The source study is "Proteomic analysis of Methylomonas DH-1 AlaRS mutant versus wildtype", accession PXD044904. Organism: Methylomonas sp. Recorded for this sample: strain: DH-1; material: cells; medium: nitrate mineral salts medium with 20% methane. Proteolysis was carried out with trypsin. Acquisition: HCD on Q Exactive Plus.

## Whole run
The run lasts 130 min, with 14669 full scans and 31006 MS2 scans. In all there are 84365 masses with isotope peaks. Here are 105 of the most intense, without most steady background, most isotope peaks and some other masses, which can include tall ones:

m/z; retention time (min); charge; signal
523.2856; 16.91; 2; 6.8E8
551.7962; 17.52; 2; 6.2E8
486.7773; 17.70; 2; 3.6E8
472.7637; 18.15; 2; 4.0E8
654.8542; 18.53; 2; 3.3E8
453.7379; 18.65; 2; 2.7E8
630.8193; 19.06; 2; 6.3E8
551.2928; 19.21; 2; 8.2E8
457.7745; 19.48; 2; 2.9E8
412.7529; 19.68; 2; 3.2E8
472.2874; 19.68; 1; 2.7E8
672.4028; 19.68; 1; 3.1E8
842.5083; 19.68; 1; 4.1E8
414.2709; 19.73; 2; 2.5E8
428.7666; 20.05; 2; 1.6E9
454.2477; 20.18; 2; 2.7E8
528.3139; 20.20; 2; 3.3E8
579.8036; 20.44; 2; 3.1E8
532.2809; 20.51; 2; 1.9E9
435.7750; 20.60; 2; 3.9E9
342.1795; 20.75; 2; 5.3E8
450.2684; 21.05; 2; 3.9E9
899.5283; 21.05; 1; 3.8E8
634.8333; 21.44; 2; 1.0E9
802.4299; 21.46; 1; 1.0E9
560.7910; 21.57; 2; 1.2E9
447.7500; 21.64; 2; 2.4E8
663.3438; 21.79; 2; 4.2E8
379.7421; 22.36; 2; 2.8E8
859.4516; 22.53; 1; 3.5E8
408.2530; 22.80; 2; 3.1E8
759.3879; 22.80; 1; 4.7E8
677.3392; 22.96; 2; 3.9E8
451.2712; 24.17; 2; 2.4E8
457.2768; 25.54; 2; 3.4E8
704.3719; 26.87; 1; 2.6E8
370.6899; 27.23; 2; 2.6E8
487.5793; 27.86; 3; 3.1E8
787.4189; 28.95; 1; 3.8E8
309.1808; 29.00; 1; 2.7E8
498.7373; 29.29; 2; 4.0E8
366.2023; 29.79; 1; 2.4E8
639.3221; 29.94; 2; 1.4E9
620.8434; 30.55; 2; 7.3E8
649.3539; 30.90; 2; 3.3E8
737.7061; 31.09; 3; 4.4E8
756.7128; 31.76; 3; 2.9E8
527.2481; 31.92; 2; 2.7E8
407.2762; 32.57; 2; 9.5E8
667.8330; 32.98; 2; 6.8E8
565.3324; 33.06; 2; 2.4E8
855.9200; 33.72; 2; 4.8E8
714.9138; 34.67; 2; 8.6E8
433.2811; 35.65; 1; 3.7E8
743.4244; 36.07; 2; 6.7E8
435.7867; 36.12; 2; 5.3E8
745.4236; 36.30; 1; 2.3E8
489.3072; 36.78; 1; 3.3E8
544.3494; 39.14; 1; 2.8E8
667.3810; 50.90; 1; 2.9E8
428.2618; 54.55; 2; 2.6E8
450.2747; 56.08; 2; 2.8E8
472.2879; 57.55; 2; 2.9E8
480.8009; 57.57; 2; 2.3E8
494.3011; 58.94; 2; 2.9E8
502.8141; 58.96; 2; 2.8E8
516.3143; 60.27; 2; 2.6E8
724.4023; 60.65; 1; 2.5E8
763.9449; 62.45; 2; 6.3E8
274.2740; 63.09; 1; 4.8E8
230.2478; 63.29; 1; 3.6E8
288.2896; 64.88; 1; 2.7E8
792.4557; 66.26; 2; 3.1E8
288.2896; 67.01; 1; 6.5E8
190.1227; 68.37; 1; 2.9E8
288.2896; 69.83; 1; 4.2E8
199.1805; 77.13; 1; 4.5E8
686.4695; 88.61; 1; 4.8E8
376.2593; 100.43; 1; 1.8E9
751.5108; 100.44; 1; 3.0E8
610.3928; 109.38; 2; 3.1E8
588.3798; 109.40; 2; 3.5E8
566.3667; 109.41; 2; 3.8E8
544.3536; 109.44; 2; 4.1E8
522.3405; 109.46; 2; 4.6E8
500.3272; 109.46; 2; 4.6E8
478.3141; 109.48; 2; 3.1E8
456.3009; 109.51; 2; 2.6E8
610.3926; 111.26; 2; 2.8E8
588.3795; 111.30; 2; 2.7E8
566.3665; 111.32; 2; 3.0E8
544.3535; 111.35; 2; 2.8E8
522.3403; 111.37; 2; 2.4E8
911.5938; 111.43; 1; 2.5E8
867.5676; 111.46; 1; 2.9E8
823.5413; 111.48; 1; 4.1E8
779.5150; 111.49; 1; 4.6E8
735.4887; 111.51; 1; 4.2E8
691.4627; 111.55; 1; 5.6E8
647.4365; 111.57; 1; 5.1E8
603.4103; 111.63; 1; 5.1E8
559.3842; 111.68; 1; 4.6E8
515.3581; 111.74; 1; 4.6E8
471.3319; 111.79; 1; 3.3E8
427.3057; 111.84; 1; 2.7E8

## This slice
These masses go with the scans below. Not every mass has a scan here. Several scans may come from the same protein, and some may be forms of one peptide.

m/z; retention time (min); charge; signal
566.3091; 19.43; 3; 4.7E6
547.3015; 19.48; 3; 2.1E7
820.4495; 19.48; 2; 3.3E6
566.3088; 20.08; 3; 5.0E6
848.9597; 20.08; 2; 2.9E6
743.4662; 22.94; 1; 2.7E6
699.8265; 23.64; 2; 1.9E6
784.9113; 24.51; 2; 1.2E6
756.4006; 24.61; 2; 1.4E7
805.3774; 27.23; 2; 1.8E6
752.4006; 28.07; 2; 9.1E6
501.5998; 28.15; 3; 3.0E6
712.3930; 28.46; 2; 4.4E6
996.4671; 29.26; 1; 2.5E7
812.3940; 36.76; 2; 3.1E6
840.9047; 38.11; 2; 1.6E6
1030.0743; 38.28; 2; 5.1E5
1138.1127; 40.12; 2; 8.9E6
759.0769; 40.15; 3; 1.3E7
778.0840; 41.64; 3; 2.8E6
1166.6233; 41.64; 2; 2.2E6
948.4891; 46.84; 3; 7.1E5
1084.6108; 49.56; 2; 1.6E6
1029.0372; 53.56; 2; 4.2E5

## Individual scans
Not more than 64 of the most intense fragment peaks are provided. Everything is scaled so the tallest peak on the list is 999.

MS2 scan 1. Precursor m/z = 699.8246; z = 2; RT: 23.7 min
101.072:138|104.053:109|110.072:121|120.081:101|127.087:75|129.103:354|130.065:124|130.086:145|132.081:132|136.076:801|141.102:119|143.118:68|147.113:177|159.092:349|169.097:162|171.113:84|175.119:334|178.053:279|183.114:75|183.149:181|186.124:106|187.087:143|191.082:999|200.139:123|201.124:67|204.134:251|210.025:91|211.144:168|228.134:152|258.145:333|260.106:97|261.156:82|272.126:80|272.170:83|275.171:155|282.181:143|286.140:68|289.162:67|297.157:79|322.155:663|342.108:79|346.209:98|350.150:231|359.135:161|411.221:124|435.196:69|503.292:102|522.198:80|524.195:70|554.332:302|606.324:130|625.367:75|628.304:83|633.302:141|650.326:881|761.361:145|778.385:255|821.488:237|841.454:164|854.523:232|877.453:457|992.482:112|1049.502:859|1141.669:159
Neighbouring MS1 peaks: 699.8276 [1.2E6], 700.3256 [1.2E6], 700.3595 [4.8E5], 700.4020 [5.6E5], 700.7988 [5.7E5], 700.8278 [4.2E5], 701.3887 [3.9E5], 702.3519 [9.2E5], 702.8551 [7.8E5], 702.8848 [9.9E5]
What each peak is: 101.072 imm(Q), 136.076 imm(Y), 159.092 imm(W), 175.119 y_1, 200.139 int(VQ-CO), 228.134 int(VQ), 272.126 int(GDV), 289.162 y_2, 322.155 a_2, 350.150 b_2, 359.135 int(WGD), 435.196 y_3-NH3, 522.198 b_4, 633.302 y_5-NH3, 650.326 y_5, 761.361 y_6-NH3, 778.385 y_6, 877.453 y_7, 992.482 y_8, 1049.502 y_9
First choice: YWGDVQPTYNR (high)
From: ABC transporter substrate-binding protein (A1356_10790, A0A291IME0, Methylomonas koyamae)

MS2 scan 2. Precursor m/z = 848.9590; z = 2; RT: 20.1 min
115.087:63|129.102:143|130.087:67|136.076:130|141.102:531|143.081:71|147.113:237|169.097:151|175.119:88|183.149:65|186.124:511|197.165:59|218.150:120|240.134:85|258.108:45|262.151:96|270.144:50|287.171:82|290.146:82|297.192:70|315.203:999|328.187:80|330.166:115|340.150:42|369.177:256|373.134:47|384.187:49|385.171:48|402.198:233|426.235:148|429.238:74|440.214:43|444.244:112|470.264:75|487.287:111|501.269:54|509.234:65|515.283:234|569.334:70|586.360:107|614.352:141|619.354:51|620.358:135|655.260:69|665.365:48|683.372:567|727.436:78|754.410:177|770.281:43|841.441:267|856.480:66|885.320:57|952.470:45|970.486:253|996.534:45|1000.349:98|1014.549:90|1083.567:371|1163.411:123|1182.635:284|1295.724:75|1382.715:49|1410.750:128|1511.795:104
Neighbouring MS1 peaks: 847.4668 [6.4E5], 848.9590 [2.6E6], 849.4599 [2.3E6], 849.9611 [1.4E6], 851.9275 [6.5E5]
What each peak is: 115.087 int(AA-CO), 129.102 y_1-H2O, 130.087 y_1-NH3, 141.102 int(AP-CO), 143.081 int(AA), 147.113 y_1, 169.097 int(AP), 186.124 b_1, 218.150 y_2, 240.134 int(APA), 270.144 b_2-NH3, 287.171 b_2, 297.192 y_3-H2O, 315.203 y_3, 328.187 int(DIV), 330.166 int(TDI), 369.177 int(PAAE), 384.187 b_3-H2O, 385.171 b_3-NH3, 402.198 b_3, 426.235 y_4-H2O, 444.244 y_4, 487.287 a_4, 515.283 b_4, 586.360 a_5, 614.352 b_5, 665.365 y_7-H2O, 683.372 y_7, 727.436 b_6, 754.410 y_8, 841.441 y_9, 856.480 b_7, 952.470 y_10-H2O, 970.486 y_10, 996.534 b_9-H2O, 1014.549 b_9, 1083.567 y_11, 1182.635 b_11, 1295.724 y_13, 1382.715 b_13, 1410.750 y_14, 1511.795 y_15
First choice: [Carbamidomethyl]-KTDIVLESAPAAEPAK (fairly high)
From: Protein-export membrane protein SecG (A1507_04890, A0A177NUN4, Methylomonas koyamae)

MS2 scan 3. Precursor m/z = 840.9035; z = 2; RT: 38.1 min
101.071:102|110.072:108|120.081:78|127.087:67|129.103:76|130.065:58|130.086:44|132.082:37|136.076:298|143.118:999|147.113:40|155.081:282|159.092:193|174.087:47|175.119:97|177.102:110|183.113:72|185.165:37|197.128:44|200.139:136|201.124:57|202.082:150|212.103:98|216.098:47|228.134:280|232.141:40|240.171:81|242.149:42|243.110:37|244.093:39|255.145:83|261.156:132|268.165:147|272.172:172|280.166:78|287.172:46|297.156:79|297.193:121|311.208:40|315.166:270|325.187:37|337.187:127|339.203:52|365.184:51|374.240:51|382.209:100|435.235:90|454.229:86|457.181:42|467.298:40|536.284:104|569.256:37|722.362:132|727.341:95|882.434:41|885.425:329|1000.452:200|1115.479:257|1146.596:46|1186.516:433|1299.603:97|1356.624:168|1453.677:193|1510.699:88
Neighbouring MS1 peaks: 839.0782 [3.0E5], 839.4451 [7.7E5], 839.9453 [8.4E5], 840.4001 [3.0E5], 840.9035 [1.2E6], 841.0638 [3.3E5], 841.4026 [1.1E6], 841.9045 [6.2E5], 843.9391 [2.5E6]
What each peak is: 127.087 int(GP-CO), 136.076 imm(Y), 143.118 a_1, 155.081 int(GP), 159.092 imm(W), 175.119 y_1, 200.139 a_2, 212.103 int(GPG), 228.134 b_2, 242.149 int(GLA), 255.145 y_2-NH3, 268.165 int(PGL), 272.172 y_2, 297.193 a_3, 325.187 b_3, 339.203 int(PGLA), 382.209 b_4, 435.235 y_3, 454.229 int(PGLAD), 536.284 y_4, 569.256 int(PGLADD), 722.362 y_5, 727.341 y_12²⁺, 885.425 y_6, 1000.452 y_7, 1115.479 y_8, 1186.516 y_9, 1299.603 y_10, 1356.624 y_11, 1453.677 y_12, 1510.699 y_13
First choice: [Carbamidomethyl]-LGPGLADDYWTYPR (fairly high)
From: Cytochrome C (A1332_15390, A0A177MDF6, Methylomonas methanica)

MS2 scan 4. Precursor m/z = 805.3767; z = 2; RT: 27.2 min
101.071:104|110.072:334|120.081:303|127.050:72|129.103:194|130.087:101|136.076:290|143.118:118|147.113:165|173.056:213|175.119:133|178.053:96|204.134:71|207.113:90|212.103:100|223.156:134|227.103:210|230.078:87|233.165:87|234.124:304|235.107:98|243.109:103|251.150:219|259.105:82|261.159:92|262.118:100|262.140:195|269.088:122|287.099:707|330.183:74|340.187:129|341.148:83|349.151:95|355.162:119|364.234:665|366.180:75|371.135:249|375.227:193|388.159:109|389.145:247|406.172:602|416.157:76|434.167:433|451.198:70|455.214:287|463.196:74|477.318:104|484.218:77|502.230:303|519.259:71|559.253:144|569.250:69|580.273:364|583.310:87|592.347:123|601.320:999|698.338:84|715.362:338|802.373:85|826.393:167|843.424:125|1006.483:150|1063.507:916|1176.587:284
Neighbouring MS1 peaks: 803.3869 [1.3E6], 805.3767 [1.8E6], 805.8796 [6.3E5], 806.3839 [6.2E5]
What each peak is: 101.071 imm(Q), 120.081 imm(F), 129.103 y_1-H2O, 130.087 y_1-NH3, 136.076 imm(Y), 147.113 y_1, 173.056 b_2, 212.103 int(NP), 227.103 int(PE), 230.078 int(DN), 233.165 int(FI-CO), 234.124 int(NF-CO), 243.109 int(QN), 259.105 a_3, 261.159 int(FI), 262.118 int(NF), 262.140 y_2, 269.088 b_3-H2O, 287.099 b_3, 340.187 int(PEL), 341.148 int(NPE), 349.151 int(GYQ), 375.227 y_3, 406.172 a_4, 416.157 b_4-H2O, 434.167 b_4, 455.214 int(PELD), 463.196 int(GYQN), 583.310 y_5-H2O, 601.320 y_5, 698.338 y_6-NH3, 715.362 y_6, 826.393 y_7-NH3, 843.424 y_7, 1006.483 y_8, 1063.507 y_9, 1176.587 y_10
First choice: GDNFIGYQNPELDK (high)
From: ABC transporter substrate-binding protein (A1356_10790, A0A291IME0, Methylomonas koyamae)

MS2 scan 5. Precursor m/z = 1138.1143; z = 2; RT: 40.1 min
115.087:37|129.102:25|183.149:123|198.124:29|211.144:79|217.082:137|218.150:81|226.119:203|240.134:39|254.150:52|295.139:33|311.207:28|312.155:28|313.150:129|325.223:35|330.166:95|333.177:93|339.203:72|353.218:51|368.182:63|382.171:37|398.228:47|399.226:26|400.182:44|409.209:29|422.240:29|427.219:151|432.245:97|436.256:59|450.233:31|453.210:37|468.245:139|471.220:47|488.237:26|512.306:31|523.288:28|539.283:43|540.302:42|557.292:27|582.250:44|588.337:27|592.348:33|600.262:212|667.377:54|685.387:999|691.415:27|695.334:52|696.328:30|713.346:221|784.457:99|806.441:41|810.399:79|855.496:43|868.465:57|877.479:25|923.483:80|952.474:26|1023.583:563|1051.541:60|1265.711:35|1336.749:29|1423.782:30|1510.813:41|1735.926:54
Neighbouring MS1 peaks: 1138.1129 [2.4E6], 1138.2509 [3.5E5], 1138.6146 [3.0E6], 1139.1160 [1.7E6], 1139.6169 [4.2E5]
What each peak is: 129.102 y_1-H2O, 183.149 int(LP-CO), 198.124 int(PQ-CO), 211.144 int(LP), 217.082 b_2, 218.150 y_2, 226.119 int(PQ), 240.134 int(PAA), 254.150 int(VPG), 295.139 int(PQS-H2O), 312.155 b_3-H2O, 313.150 int(PQS), 330.166 b_3, 333.177 y_3, 339.203 int(LPQ), 353.218 int(IPAA), 399.226 a_4, 400.182 int(PQSS), 409.209 b_4-H2O, 427.219 b_4, 432.245 y_4, 436.256 int(PLPQ), 468.245 int(PGVVD), 471.220 int(PQSSA), 512.306 a_5, 523.288 int(PLPQS), 539.283 int(PGVVDA), 540.302 b_5, 588.337 y_6, 600.262 int(PQSSAE), 667.377 y_7-H2O, 685.387 y_7, 784.457 y_8, 855.496 y_9, 868.465 y_18²⁺, 1023.583 y_11, 1265.711 y_13, 1336.749 y_14, 1423.782 y_15, 1510.813 y_16, 1735.926 y_18
First choice: SELPLPQSSAEIPAAVPGVVDAK (high)
From: Protein-export membrane protein SecG (A1507_04890, A0A177NUN4, Methylomonas koyamae)

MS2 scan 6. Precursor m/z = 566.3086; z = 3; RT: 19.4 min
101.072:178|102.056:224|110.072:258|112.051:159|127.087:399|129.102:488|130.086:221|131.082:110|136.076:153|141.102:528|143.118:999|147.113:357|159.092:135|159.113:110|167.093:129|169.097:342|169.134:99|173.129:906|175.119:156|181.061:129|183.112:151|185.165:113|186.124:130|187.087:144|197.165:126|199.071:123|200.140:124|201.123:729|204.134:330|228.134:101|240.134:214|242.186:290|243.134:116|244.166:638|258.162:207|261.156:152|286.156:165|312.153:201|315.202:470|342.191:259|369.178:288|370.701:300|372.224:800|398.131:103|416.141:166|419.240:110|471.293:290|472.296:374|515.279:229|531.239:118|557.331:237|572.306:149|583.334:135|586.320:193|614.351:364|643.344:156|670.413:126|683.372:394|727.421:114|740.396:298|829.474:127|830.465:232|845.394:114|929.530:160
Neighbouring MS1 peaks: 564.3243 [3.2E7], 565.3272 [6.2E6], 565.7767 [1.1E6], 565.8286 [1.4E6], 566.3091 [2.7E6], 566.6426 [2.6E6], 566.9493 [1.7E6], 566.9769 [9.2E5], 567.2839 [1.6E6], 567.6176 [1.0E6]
Same neutral mass as scan 2, at another charge. Recurring here: scan 2's b_1, b_4, b_5, y_1, y_3 and y_7.
What each peak is: 102.056 imm(E), 129.102 y_1-H2O, 130.086 y_1-NH3, 147.113 y_1, 186.124 b_1, 200.140 y_2-H2O, 201.123 y_2-NH3, 240.134 int(APA), 315.202 y_3, 342.191 y_7²⁺, 369.178 int(PAAE), 515.279 b_4, 586.320 y_6, 614.351 b_5, 683.372 y_7
First choice: [Carbamidomethyl]-KTDIVLESAPAAEPAK (low); KTDIVLE[Carbamidomethyl]SAPAAEPAK (very low)
Too few site-determining ions to place the modification firmly.
From: Protein-export membrane protein SecG (A1507_04890, A0A177NUN4, Methylomonas koyamae), if the peptide is right

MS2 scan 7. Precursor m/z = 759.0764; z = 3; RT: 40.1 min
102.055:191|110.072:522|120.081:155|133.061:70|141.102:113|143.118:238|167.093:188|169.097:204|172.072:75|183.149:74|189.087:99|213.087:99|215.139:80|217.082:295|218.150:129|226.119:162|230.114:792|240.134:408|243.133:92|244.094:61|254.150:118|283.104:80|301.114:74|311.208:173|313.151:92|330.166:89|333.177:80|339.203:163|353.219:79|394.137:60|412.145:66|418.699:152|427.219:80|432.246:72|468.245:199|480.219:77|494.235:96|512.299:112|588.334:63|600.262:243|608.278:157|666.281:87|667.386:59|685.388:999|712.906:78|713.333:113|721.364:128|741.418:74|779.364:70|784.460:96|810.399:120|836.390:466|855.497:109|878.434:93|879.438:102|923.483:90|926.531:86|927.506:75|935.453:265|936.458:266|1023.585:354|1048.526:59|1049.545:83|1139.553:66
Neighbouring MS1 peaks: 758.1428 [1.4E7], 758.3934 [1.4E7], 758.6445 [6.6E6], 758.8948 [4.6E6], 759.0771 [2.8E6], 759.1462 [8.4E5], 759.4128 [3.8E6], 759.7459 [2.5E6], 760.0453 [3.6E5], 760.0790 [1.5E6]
Same neutral mass as scan 5, in a different charge state and at about the same time. Shared peaks include that scan's y_2, y_3, y_4, y_6, y_7, y_8, y_9 and y_11.
What each peak is: 102.055 imm(E), 167.093 y_3²⁺, 189.087 a_2, 217.082 b_2, 218.150 y_2, 240.134 int(PAA), 254.150 int(VPG), 313.151 int(PQS), 330.166 b_3, 333.177 y_3, 339.203 int(LPQ), 353.219 int(IPAA), 427.219 b_4, 432.246 y_4, 468.245 int(PGVVD), 512.299 y_11²⁺, 588.334 y_6, 600.262 int(PQSSAE), 685.388 y_7, 784.460 y_8, 855.497 y_9, 926.531 y_10, 1023.585 y_11, 1139.553 b_11
First choice: SELPLPQSSAEIPAAVPGVVDAK (high)
From: Protein-export membrane protein SecG (A1507_04890, A0A177NUN4, Methylomonas koyamae)

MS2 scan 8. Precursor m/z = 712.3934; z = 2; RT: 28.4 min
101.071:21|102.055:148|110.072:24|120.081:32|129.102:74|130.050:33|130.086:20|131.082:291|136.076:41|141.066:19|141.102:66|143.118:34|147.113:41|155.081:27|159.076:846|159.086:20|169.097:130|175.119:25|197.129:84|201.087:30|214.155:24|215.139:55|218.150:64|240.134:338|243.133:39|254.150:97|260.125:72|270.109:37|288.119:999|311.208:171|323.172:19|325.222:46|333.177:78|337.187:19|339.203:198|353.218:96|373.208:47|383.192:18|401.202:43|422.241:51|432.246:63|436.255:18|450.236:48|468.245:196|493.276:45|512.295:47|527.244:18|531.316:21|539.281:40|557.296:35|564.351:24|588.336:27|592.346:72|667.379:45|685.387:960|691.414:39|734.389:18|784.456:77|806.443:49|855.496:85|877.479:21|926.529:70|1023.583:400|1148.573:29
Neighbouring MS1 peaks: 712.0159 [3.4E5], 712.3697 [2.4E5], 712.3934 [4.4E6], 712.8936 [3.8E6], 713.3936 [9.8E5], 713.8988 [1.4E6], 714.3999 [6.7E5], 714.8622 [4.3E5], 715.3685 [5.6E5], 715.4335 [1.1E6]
Relative to scan 7, this peptide measures about 851.44 Da lighter. Recurring here: that scan's y_4, y_6, y_7, y_8, y_9, y_10, y_11 and y_11²⁺. Moved by the same mass: scan 7's b_11 to 288.119 (b_3 here).
What each peak is: 102.055 imm(E), 129.102 y_1-H2O, 130.086 y_1-NH3, 131.082 a_2, 141.066 b_2-H2O, 141.102 int(PA-CO), 147.113 y_1, 155.081 int(PG), 159.076 b_2, 169.097 int(PA), 197.129 int(VP), 201.087 int(AE), 215.139 int(EI-CO), 218.150 y_2, 240.134 int(PAA), 243.133 int(EI), 254.150 int(VPG), 260.125 a_3, 270.109 b_3-H2O, 288.119 b_3, 333.177 y_3, 339.203 int(PAAV), 353.218 int(IPAA), 373.208 a_4, 383.192 b_4-H2O, 401.202 b_4, 432.246 y_4, 436.255 int(PAAVP), 468.245 int(PGVVD), 493.276 int(PAAVPG), 512.295 y_11²⁺, 531.316 y_5, 539.281 int(PGVVDA), 588.336 y_6, 667.379 y_7-H2O, 685.387 y_7, 784.456 y_8, 855.496 y_9, 926.529 y_10, 1023.583 y_11
First choice: SAEIPAAVPGVVDAK (high)
From: Protein-export membrane protein SecG (A1507_04890, A0A177NUN4, Methylomonas koyamae)

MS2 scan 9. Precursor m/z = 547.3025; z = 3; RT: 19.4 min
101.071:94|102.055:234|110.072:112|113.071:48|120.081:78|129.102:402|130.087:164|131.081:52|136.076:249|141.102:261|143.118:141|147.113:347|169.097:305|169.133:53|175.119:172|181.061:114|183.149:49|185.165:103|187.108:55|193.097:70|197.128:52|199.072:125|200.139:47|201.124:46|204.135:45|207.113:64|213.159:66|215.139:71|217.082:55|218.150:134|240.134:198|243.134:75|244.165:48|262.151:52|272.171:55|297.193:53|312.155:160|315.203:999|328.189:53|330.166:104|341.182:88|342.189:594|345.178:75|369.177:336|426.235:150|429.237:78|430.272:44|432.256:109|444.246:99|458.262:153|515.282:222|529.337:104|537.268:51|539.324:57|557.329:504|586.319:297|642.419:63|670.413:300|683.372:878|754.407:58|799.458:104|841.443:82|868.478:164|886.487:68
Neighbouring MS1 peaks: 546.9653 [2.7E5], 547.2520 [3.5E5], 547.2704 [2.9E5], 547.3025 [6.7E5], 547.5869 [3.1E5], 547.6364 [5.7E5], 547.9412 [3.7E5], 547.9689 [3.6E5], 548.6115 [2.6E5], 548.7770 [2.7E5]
Relative to scan 2, this peptide measures about 57.02 Da lighter. The peaks in common include that scan's y_1, y_2, y_3, y_4, y_7, y_8 and y_9. Moved by the same mass: scan 2's b_3 to 345.178, b_4 to 458.262, b_5 to 557.329, b_6 to 670.413, b_7 to 799.458.
What each peak is: 102.055 imm(E), 129.102 y_1-H2O, 130.087 y_1-NH3, 141.102 int(AP-CO), 147.113 y_1, 169.097 int(AP), 185.165 int(IV-CO), 199.072 int(TD-H2O), 200.139 y_2-H2O, 201.124 y_2-NH3, 213.159 int(IV), 215.139 int(LE-CO), 217.082 int(TD), 218.150 y_2, 240.134 int(APA), 243.134 int(LE), 297.193 y_3-H2O, 312.155 int(TDI-H2O), 315.203 y_3, 328.189 int(DIV), 330.166 int(TDI), 342.189 y_7²⁺, 345.178 b_3, 369.177 int(PAAE), 426.235 y_4-H2O, 429.237 int(TDIV), 444.246 y_4, 458.262 b_4, 515.282 y_5, 529.337 a_5, 537.268 int(PAAEPA), 539.324 b_5-H2O, 557.329 b_5, 586.319 y_6, 642.419 a_6, 670.413 b_6, 683.372 y_7, 754.407 y_8, 799.458 b_7, 841.443 y_9, 868.478 b_8-H2O, 886.487 b_8
First choice: KTDIVLESAPAAEPAK (high)
From: Protein-export membrane protein SecG (A1507_04890, A0A177NUN4, Methylomonas koyamae)

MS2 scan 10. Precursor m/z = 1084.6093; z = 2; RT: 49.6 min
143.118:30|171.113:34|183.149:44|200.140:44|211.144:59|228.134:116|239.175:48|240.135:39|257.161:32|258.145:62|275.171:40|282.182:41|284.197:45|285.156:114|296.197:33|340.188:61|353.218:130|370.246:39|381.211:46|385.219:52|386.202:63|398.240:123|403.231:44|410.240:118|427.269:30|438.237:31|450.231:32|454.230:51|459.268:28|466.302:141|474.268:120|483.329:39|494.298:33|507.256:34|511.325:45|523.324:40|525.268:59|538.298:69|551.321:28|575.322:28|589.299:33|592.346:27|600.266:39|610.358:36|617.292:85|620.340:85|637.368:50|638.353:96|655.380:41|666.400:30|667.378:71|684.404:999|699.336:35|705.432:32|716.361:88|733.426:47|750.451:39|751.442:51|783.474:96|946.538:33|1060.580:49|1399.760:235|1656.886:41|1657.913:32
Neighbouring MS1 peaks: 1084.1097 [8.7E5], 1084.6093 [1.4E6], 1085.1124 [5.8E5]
What each peak is: 143.118 a_2, 171.113 b_2, 183.149 int(LP-CO), 200.140 int(LN-CO), 211.144 int(LP), 228.134 int(LN), 257.161 y_2-H2O, 258.145 y_2-NH3, 275.171 y_2, 282.182 int(PLA), 284.197 b_3, 285.156 int(GLN), 340.188 int(PLE), 370.246 a_4, 381.211 b_4-NH3, 385.219 y_3-H2O, 386.202 y_3-NH3, 398.240 b_4, 403.231 y_3, 410.240 int(PLAQ), 454.230 int(PLEN), 474.268 y_4, 483.329 a_5, 494.298 b_5-NH3, 511.325 b_5, 538.298 int(PLAQQ), 551.321 b_6-NH3, 617.292 int(PLENY), 637.368 b_7-H2O, 638.353 b_7-NH3, 655.380 b_7, 667.378 y_6-NH3, 684.404 y_6, 716.361 int(PLENYV), 750.451 b_8-H2O, 751.442 b_8-NH3, 783.474 y_7, 946.538 y_8, 1060.580 y_9, 1399.760 y_12, 1656.886 y_15
First choice: LGLNLGSLPLENYVPLAQQK picked at isotope +1 (high)
From: ABC transporter substrate-binding protein (A1356_10790, A0A291IME0, Methylomonas koyamae)

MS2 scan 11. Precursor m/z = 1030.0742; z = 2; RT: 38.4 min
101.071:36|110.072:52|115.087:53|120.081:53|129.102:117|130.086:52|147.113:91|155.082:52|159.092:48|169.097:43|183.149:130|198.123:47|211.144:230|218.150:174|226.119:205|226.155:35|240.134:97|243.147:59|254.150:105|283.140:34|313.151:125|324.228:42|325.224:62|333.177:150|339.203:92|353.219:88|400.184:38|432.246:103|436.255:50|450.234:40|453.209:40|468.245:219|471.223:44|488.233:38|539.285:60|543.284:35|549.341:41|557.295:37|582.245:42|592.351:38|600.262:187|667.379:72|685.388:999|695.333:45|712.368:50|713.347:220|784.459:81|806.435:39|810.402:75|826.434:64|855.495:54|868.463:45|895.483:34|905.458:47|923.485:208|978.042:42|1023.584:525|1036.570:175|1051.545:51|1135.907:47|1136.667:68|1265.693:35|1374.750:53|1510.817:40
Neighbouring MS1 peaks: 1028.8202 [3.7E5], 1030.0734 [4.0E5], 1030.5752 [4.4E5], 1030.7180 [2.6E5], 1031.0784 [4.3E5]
Compared with scan 7, this peptide measures about 216.07 Da lighter. Recurring here: scan 7's y_2, y_3, y_4, y_7, y_8, y_9 and y_11. Shifted by that mass: that scan's b_4 to 211.144 (b_2 here), b_11 to 923.485 (b_9 here).
What each peak is: 101.071 imm(Q), 129.102 y_1-H2O, 130.086 y_1-NH3, 147.113 y_1, 155.082 int(PG), 169.097 int(PA), 183.149 a_2, 198.123 int(PQ-CO), 211.144 b_2, 218.150 y_2, 226.119 int(PQ), 240.134 int(PAA), 254.150 int(VPG), 313.151 int(PQS), 324.228 b_3, 333.177 y_3, 339.203 int(LPQ), 353.219 int(IPAA), 400.184 int(PQSS), 432.246 y_4, 436.255 int(PLPQ), 468.245 int(PGVVD), 471.223 int(PQSSA), 539.285 int(PGVVDA), 549.341 b_5, 600.262 int(PQSSAE), 667.379 y_7-H2O, 685.388 y_7, 784.459 y_8, 855.495 y_9, 868.463 y_18²⁺, 895.483 a_9, 923.485 b_9, 1023.584 y_11, 1036.570 b_10, 1136.667 y_12, 1374.750 b_14, 1510.817 y_16
First choice: LPLPQSSAEIPAAVPGVVDAK (high)
From: Protein-export membrane protein SecG (A1507_04890, A0A177NUN4, Methylomonas koyamae)

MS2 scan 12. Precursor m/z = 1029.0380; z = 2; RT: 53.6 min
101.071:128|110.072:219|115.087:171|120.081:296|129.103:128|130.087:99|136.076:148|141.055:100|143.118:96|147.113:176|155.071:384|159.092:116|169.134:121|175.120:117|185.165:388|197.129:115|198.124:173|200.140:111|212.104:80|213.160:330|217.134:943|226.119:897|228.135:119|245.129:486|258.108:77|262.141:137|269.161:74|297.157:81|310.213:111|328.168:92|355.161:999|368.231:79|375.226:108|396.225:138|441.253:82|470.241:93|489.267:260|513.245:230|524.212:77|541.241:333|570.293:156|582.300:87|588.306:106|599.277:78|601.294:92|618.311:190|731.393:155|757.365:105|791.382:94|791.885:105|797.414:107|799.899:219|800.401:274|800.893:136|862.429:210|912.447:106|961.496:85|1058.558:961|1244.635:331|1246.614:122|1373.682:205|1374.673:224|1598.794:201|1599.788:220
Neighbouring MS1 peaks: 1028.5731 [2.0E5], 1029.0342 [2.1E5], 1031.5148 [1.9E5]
What each peak is: 101.071 imm(Q), 120.081 imm(F), 129.103 y_1-H2O, 130.087 y_1-NH3, 147.113 y_1, 159.092 imm(W), 185.165 a_2, 213.160 b_2, 262.141 y_2, 310.213 b_3, 328.168 int(PVM), 355.161 int(PQE), 375.226 y_3, 441.253 int(VPFP), 470.241 int(PFPQ), 489.267 y_4, 541.241 int(PQEW), 570.293 int(PVMLE), 618.311 y_5, 731.393 y_6, 791.382 y_13-NH3²⁺, 791.885 y_13-NH3²⁺ 13C, 799.899 y_13²⁺, 800.401 y_13²⁺ 13C, 862.429 y_7, 961.496 y_8, 1058.558 y_9, 1244.635 y_10, 1373.682 y_11, 1598.794 y_13, 1599.788 y_13 13C
First choice: LVPFPQEWPVMLENLDK picked at isotope +2 (high)
From: ABC transporter substrate-binding protein (A1356_10790, A0A291IME0, Methylomonas koyamae)

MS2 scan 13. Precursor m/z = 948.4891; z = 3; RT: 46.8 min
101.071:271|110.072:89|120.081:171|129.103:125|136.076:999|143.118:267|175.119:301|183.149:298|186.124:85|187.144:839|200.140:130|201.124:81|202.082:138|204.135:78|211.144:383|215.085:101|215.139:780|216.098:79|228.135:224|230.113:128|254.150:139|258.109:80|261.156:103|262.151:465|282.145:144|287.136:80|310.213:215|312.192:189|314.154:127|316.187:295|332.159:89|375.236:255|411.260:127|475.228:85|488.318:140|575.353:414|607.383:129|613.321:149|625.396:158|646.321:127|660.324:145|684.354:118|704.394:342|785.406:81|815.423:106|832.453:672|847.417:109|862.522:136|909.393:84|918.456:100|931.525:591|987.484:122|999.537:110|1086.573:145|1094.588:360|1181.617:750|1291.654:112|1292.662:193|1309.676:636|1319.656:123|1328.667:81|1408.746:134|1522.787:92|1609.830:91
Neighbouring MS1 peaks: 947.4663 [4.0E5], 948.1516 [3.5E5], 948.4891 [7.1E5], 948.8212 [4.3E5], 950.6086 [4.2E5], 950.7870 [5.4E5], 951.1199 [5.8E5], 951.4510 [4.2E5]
What each peak is: 101.071 imm(Q), 136.076 imm(Y), 175.119 y_1, 183.149 int(PL-CO), 187.144 a_2, 200.140 int(VQ-CO), 201.124 int(SL), 202.082 int(SN), 211.144 int(PL), 215.139 b_2, 216.098 int(QS), 228.135 int(VQ), 230.113 int(QE-CO), 258.109 int(QE), 262.151 y_2, 310.213 int(PLV), 312.192 int(ITP), 316.187 b_3, 375.236 y_3, 411.260 int(TPLV), 488.318 y_4, 575.353 y_5, 607.383 b_6-H2O, 613.321 int(PLVSTD), 625.396 b_6, 704.394 y_6, 815.423 y_7-NH3, 832.453 y_7, 931.525 y_8, 999.537 b_10, 1094.588 y_9, 1181.617 y_10, 1291.654 y_11-H2O, 1292.662 y_11-H2O 13C, 1309.676 y_11, 1408.746 y_12, 1522.787 y_13, 1609.830 y_14
First choice: TITPLVSTDAYASNVQSYVQESLISR picked at isotope +1 (high)
From: ABC transporter substrate-binding protein (A1356_10790, A0A291IME0, Methylomonas koyamae)

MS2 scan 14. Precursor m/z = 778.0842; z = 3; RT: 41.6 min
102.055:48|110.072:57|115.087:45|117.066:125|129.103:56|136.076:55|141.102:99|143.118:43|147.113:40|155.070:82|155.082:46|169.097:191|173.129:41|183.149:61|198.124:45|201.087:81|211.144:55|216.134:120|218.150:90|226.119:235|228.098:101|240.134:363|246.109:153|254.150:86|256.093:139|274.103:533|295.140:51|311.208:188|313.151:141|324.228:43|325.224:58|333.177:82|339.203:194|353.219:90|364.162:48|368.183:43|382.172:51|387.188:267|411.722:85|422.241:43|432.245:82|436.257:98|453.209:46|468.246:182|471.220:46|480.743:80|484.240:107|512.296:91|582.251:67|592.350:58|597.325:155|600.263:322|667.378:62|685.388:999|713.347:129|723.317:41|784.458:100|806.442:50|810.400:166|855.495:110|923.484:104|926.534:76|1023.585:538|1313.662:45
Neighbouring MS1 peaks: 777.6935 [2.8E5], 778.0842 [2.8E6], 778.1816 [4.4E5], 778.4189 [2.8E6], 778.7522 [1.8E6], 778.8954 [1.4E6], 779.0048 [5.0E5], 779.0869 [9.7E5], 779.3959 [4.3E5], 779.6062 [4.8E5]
Compared with scan 5, this peptide measures about 57.02 Da heavier. Recurring here: that scan's y_2, y_3, y_4, y_7, y_8, y_9 and y_11. Shifted by that mass: that scan's b_2 to 274.103, b_3 to 387.188, b_4 to 484.240, b_5 to 597.325.
What each peak is: 102.055 imm(E), 117.066 a_1, 129.103 y_1-H2O, 141.102 int(PA-CO), 147.113 y_1, 155.082 int(PG), 169.097 int(PA), 183.149 int(LP-CO), 198.124 int(PQ-CO), 201.087 int(AE), 211.144 int(LP), 218.150 y_2, 226.119 int(PQ), 240.134 int(PAA), 246.109 a_2, 254.150 int(VPG), 256.093 b_2-H2O, 274.103 b_2, 295.140 int(PQS-H2O), 313.151 int(PQS), 324.228 int(LPL), 333.177 y_3, 339.203 int(LPQ), 353.219 int(IPAA), 387.188 b_3, 432.245 y_4, 436.257 int(PLPQ), 468.246 int(PGVVD), 471.220 int(PQSSA), 484.240 b_4, 512.296 y_11²⁺, 597.325 b_5, 600.263 int(PQSSAE), 667.378 y_7-H2O, 685.388 y_7, 784.458 y_8, 855.495 y_9, 926.534 y_10, 1023.585 y_11
First choice: [Carbamidomethyl]-SELPLPQSSAEIPAAVPGVVDAK (medium)
From: Protein-export membrane protein SecG (A1507_04890, A0A177NUN4, Methylomonas koyamae), if the peptide is right

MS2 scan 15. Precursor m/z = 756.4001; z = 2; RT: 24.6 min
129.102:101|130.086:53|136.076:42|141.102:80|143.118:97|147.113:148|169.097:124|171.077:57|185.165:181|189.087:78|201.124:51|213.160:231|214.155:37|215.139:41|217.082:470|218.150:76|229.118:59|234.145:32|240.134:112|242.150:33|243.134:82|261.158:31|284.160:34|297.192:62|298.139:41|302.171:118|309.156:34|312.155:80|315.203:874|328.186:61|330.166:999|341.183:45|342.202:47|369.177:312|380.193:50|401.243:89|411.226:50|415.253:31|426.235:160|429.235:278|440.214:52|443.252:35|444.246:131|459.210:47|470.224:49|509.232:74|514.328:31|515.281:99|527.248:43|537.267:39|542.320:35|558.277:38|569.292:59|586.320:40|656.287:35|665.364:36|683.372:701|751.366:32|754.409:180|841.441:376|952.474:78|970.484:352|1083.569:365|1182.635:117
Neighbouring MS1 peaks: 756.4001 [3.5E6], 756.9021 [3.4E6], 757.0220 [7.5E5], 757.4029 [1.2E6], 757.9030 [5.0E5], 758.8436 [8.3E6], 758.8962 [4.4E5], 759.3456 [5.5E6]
Relative to scan 9, this peptide measures about 128.10 Da lighter. Recurring here: scan 9's y_2, y_3, y_4, y_5, y_6, y_7, y_8 and y_9. Moved by the same mass: that scan's b_3 to 217.082 (b_2 here), b_4 to 330.166 (b_3 here), b_5 to 429.235 (b_4 here), b_6 to 542.320 (b_5 here).
What each peak is: 129.102 y_1-H2O, 130.086 y_1-NH3, 141.102 int(AP-CO), 147.113 y_1, 169.097 int(AP), 185.165 int(IV-CO), 189.087 a_2, 201.124 y_2-NH3, 213.160 int(IV), 215.139 int(LE-CO), 217.082 b_2, 218.150 y_2, 229.118 int(DI), 240.134 int(APA), 243.134 int(LE), 297.192 y_3-H2O, 298.139 int(AEP), 302.171 a_3, 312.155 b_3-H2O, 315.203 y_3, 328.186 int(DIV), 330.166 b_3, 342.202 int(VLE), 369.177 int(PAAE), 401.243 a_4, 411.226 b_4-H2O, 426.235 y_4-H2O, 429.235 b_4, 444.246 y_4, 514.328 a_5, 515.281 y_5, 537.267 int(PAAEPA), 542.320 b_5, 569.292 y_6-NH3, 586.320 y_6, 665.364 y_7-H2O, 683.372 y_7, 754.409 y_8, 841.441 y_9, 952.474 y_10-H2O, 970.484 y_10, 1083.569 y_11, 1182.635 y_12
First choice: TDIVLESAPAAEPAK (high)
From: Protein-export membrane protein SecG (A1507_04890, A0A177NUN4, Methylomonas koyamae)

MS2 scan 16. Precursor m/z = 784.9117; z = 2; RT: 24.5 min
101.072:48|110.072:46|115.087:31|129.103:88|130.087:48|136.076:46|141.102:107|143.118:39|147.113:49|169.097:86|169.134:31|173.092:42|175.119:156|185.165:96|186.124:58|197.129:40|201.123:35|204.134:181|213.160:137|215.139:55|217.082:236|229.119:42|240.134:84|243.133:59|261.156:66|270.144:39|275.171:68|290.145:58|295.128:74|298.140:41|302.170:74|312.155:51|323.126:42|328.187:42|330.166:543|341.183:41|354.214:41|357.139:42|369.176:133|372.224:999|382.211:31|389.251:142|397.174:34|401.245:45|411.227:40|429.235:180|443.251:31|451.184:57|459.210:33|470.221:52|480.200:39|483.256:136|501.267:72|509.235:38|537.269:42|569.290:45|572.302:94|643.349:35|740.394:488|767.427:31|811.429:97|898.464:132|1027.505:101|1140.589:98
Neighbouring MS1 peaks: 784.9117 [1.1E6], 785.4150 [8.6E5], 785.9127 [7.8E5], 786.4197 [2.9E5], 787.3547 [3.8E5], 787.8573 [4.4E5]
What each peak is: none made
First choice: no reliable match

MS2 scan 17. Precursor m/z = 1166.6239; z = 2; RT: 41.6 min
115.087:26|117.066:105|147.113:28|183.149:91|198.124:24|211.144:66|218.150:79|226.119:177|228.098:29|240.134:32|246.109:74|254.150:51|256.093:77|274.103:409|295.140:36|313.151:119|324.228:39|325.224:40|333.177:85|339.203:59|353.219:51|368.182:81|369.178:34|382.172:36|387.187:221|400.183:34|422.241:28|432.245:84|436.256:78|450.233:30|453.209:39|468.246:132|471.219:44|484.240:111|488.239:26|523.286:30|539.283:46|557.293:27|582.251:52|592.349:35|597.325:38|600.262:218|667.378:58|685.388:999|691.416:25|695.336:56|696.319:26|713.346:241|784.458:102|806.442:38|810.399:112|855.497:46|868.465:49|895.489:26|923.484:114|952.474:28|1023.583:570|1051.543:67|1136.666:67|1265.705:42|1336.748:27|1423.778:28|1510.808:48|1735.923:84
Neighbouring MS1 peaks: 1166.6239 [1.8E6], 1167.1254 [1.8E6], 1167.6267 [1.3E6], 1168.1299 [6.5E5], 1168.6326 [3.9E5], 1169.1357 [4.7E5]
Against scan 5, the neutral mass is about 57.02 Da heavier. Shared peaks include that scan's y_9, y_11, y_13, y_14, y_15, y_16, y_18 and y_18²⁺. Shifted by that mass: that scan's b_2 to 274.103, b_3 to 387.187, b_4 to 484.240, b_5 to 597.325.
What each peak is: 117.066 a_1, 147.113 y_1, 183.149 int(LP-CO), 198.124 int(PQ-CO), 211.144 int(LP), 218.150 y_2, 226.119 int(PQ), 240.134 int(PAA), 246.109 a_2, 254.150 int(VPG), 256.093 b_2-H2O, 274.103 b_2, 295.140 int(PQS-H2O), 313.151 int(PQS), 324.228 int(LPL), 333.177 y_3, 339.203 int(LPQ), 353.219 int(IPAA), 369.178 b_3-H2O, 387.187 b_3, 400.183 int(PQSS), 432.245 y_4, 436.256 int(PLPQ), 468.246 int(PGVVD), 471.219 int(PQSSA), 484.240 b_4, 523.286 int(PLPQS), 539.283 int(PGVVDA), 597.325 b_5, 600.262 int(PQSSAE), 667.378 y_7-H2O, 685.388 y_7, 784.458 y_8, 855.497 y_9, 868.465 y_18²⁺, 1023.583 y_11, 1136.666 y_12, 1265.705 y_13, 1336.748 y_14, 1423.778 y_15, 1510.808 y_16, 1735.923 y_18
First choice: [Carbamidomethyl]-SELPLPQSSAEIPAAVPGVVDAK (medium)
From: Protein-export membrane protein SecG (A1507_04890, A0A177NUN4, Methylomonas koyamae), if the peptide is right

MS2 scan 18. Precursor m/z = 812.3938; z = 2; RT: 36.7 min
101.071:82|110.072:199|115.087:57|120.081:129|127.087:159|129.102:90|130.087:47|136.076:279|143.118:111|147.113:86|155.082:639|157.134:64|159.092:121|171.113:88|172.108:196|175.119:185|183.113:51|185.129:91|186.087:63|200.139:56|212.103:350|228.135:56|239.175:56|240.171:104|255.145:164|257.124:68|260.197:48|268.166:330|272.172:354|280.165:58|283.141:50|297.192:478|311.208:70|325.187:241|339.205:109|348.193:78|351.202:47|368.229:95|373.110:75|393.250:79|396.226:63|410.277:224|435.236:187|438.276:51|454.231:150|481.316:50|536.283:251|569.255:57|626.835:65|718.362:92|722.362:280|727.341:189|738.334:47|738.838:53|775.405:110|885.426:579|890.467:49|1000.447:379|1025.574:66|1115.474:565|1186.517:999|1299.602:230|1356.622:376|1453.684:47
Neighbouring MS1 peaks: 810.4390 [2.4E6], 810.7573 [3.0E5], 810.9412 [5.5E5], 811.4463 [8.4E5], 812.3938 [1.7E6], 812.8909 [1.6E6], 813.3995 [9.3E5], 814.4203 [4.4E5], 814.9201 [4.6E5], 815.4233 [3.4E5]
Compared with scan 3, the neutral mass is about 57.02 Da lighter. Shared peaks include that scan's y_6, y_7, y_8, y_9, y_10, y_11, y_12 and y_12²⁺. Moved by the same mass: that scan's b_2 to 171.113, b_3 to 268.166, b_4 to 325.187.
What each peak is: 127.087 int(GP-CO), 136.076 imm(Y), 143.118 a_2, 155.082 int(GP), 157.134 int(LA-CO), 159.092 imm(W), 171.113 b_2, 175.119 y_1, 185.129 int(LA), 212.103 int(GPG), 240.171 a_3, 255.145 y_2-NH3, 268.166 b_3, 272.172 y_2, 297.192 a_4, 325.187 b_4, 339.205 int(PGLA), 410.277 a_5, 435.236 y_3, 438.276 b_5, 454.231 int(PGLAD), 536.283 y_4, 569.255 int(PGLADD), 722.362 y_5, 727.341 y_12²⁺, 885.426 y_6, 1000.447 y_7, 1115.474 y_8, 1186.517 y_9, 1299.602 y_10, 1356.622 y_11, 1453.684 y_12
First choice: LGPGLADDYWTYPR (high)
From: Cytochrome C (A1332_15390, A0A177MDF6, Methylomonas methanica)

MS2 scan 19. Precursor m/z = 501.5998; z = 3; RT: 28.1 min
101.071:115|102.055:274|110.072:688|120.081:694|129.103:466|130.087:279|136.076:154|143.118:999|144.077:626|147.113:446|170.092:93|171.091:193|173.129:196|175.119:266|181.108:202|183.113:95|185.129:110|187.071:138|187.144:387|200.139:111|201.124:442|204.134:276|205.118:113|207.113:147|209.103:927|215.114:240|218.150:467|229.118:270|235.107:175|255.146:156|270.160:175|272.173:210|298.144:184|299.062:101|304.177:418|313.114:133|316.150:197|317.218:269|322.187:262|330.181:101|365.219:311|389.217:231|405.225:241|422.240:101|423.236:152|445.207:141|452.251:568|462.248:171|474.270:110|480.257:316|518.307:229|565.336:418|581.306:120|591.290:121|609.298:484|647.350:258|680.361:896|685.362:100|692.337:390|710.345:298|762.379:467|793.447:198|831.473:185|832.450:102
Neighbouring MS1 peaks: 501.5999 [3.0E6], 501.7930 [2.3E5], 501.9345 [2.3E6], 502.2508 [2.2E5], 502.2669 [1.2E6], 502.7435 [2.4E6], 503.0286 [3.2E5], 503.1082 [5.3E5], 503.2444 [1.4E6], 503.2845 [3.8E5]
What each peak is: 102.055 imm(E), 110.072 imm(H), 120.081 imm(F), 129.103 y_1-H2O, 130.087 y_1-NH3, 147.113 y_1, 181.108 a_2, 183.113 y_3²⁺, 185.129 int(AL), 187.071 int(GE), 200.139 y_2-H2O, 201.124 y_2-NH3, 207.113 int(SF-CO), 209.103 b_2, 218.150 y_2, 229.118 int(LD), 235.107 int(SF), 304.177 b_3-H2O, 316.150 int(DLS), 322.187 b_3, 365.219 y_3, 405.225 b_4-H2O, 423.236 b_4, 452.251 y_4, 462.248 b_5-H2O, 480.257 b_5, 565.336 y_5, 581.306 a_6, 591.290 b_6-H2O, 609.298 b_6, 680.361 y_6, 692.337 b_7-H2O, 710.345 b_7, 793.447 y_7
First choice: HALTGETLDLSFAK (high)
From: Cytochrome C (A1332_15390, A0A177MDF6, Methylomonas methanica)

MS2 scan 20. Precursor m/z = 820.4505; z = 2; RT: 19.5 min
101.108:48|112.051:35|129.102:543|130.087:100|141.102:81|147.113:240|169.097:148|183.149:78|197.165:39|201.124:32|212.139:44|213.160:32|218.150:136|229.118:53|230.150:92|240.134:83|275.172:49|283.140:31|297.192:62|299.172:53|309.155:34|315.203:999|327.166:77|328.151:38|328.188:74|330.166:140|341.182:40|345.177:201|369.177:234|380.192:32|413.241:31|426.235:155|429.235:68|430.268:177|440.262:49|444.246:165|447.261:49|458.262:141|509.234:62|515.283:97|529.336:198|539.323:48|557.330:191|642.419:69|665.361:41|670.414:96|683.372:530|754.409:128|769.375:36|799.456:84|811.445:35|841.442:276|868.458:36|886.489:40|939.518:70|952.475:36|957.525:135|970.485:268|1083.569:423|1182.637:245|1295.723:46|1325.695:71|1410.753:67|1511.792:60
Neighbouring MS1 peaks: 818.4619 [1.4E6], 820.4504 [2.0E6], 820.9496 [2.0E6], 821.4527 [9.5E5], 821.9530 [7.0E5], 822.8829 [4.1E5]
Same neutral mass as scan 9, at another charge and at about the same time. The peaks in common include that scan's y_1, y_2, y_3, y_4, y_5, y_7, y_8 and y_9.
What each peak is: 101.108 a_1, 129.102 y_1-H2O, 130.087 y_1-NH3, 141.102 int(AP-CO), 147.113 y_1, 169.097 int(AP), 201.124 y_2-NH3, 212.139 b_2-H2O, 213.160 int(IV), 218.150 y_2, 229.118 int(DI), 230.150 b_2, 240.134 int(APA), 297.192 y_3-H2O, 315.203 y_3, 327.166 b_3-H2O, 328.151 b_3-NH3, 328.188 int(DIV), 330.166 int(TDI), 345.177 b_3, 369.177 int(PAAE), 426.235 y_4-H2O, 429.235 int(TDIV), 430.268 a_4, 444.246 y_4, 458.262 b_4, 515.283 y_5, 529.336 a_5, 539.323 b_5-H2O, 557.330 b_5, 642.419 a_6, 665.361 y_7-H2O, 670.414 b_6, 683.372 y_7, 754.409 y_8, 799.456 b_7, 811.445 parent-H2O²⁺, 841.442 y_9, 886.489 b_8, 939.518 b_9-H2O, 952.475 y_10-H2O, 957.525 b_9, 970.485 y_10, 1083.569 y_11, 1182.637 y_12, 1295.723 y_13, 1325.695 b_13, 1410.753 y_14, 1511.792 y_15
First choice: KTDIVLESAPAAEPAK (high)
From: Protein-export membrane protein SecG (A1507_04890, A0A177NUN4, Methylomonas koyamae)

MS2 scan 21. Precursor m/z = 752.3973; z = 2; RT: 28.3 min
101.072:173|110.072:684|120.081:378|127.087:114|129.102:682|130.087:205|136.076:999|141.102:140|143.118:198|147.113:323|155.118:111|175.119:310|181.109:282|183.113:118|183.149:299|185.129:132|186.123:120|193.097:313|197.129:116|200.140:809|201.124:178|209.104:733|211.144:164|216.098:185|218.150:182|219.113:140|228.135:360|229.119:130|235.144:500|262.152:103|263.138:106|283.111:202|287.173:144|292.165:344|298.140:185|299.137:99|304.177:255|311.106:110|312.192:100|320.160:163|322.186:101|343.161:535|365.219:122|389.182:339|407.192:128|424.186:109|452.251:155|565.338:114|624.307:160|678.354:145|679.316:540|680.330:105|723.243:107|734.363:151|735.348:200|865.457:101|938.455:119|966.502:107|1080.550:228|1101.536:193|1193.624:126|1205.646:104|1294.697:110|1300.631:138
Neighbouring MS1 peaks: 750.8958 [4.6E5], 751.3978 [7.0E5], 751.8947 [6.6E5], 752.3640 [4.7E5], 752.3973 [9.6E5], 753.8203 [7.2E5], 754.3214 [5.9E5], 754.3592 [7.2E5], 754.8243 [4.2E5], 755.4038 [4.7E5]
What each peak is: 110.072 imm(H), 120.081 imm(F), 129.102 y_1-H2O, 130.087 y_1-NH3, 147.113 y_1, 181.109 a_2, 200.140 y_2-H2O, 201.124 y_2-NH3, 209.104 b_2, 218.150 y_2, 304.177 b_3-H2O, 322.186 b_3, 365.219 y_3, 452.251 y_4, 565.338 y_5, 938.455 b_9, 1080.550 y_10, 1294.697 y_12
First choice: HALTGETLDLSFAK picked at isotope +1 (high)
From: Cytochrome C (A1332_15390, A0A177MDF6, Methylomonas methanica)

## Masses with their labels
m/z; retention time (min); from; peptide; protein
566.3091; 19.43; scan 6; [Carbamidomethyl]-KTDIVLESAPAAEPAK (uncertain); Protein-export membrane protein SecG (A0A177NUN4), if the peptide is right
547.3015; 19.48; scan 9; KTDIVLESAPAAEPAK; Protein-export membrane protein SecG (A0A177NUN4)
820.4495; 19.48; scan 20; KTDIVLESAPAAEPAK; Protein-export membrane protein SecG (A0A177NUN4)
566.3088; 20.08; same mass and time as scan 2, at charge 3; [Carbamidomethyl]-KTDIVLESAPAAEPAK; Protein-export membrane protein SecG (A0A177NUN4)
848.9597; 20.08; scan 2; [Carbamidomethyl]-KTDIVLESAPAAEPAK; Protein-export membrane protein SecG (A0A177NUN4)
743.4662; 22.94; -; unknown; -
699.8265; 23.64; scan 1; YWGDVQPTYNR; ABC transporter substrate-binding protein (A0A291IME0)
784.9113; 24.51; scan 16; unknown; -
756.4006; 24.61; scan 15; TDIVLESAPAAEPAK; Protein-export membrane protein SecG (A0A177NUN4)
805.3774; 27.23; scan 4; GDNFIGYQNPELDK; ABC transporter substrate-binding protein (A0A291IME0)
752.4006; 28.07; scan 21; HALTGETLDLSFAK picked at isotope +1; Cytochrome C (A0A177MDF6)
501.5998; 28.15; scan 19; HALTGETLDLSFAK; Cytochrome C (A0A177MDF6)
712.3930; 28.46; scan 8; SAEIPAAVPGVVDAK; Protein-export membrane protein SecG (A0A177NUN4)
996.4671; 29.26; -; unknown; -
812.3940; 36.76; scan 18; LGPGLADDYWTYPR; Cytochrome C (A0A177MDF6)
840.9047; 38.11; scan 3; [Carbamidomethyl]-LGPGLADDYWTYPR; Cytochrome C (A0A177MDF6)
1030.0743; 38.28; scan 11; LPLPQSSAEIPAAVPGVVDAK; Protein-export membrane protein SecG (A0A177NUN4)
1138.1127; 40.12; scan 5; SELPLPQSSAEIPAAVPGVVDAK; Protein-export membrane protein SecG (A0A177NUN4)
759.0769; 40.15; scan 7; SELPLPQSSAEIPAAVPGVVDAK; Protein-export membrane protein SecG (A0A177NUN4)
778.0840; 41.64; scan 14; [Carbamidomethyl]-SELPLPQSSAEIPAAVPGVVDAK (uncertain); Protein-export membrane protein SecG (A0A177NUN4), if the peptide is right
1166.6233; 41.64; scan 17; [Carbamidomethyl]-SELPLPQSSAEIPAAVPGVVDAK (uncertain); Protein-export membrane protein SecG (A0A177NUN4), if the peptide is right
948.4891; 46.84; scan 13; TITPLVSTDAYASNVQSYVQESLISR picked at isotope +1; ABC transporter substrate-binding protein (A0A291IME0)
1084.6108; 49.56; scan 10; LGLNLGSLPLENYVPLAQQK picked at isotope +1; ABC transporter substrate-binding protein (A0A291IME0)
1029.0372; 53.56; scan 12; LVPFPQEWPVMLENLDK picked at isotope +2; ABC transporter substrate-binding protein (A0A291IME0)

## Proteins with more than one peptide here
- Scans 1, 4, 10, 12 and 13: 5 peptides of ABC transporter substrate-binding protein (A1356_10790, A0A291IME0, Methylomonas koyamae). These scans cover residues 107-132, 284-294, 478-494, 525-538 and 593-612 of its 615 residues.
- Scans 2, 5, 7, 8, 9, 11, 15 and 20: 5 peptides of Protein-export membrane protein SecG (A1507_04890, A0A177NUN4, Methylomonas koyamae). These scans cover residues 81-119 of its 135 residues. Scans 6, 14 and 17 may belong here too.
- Scans 3, 18, 19 and 21: 2 peptides of Cytochrome C (A1332_15390, A0A177MDF6, Methylomonas methanica). These scans cover residues 30-43 and 92-105 of its 158 residues.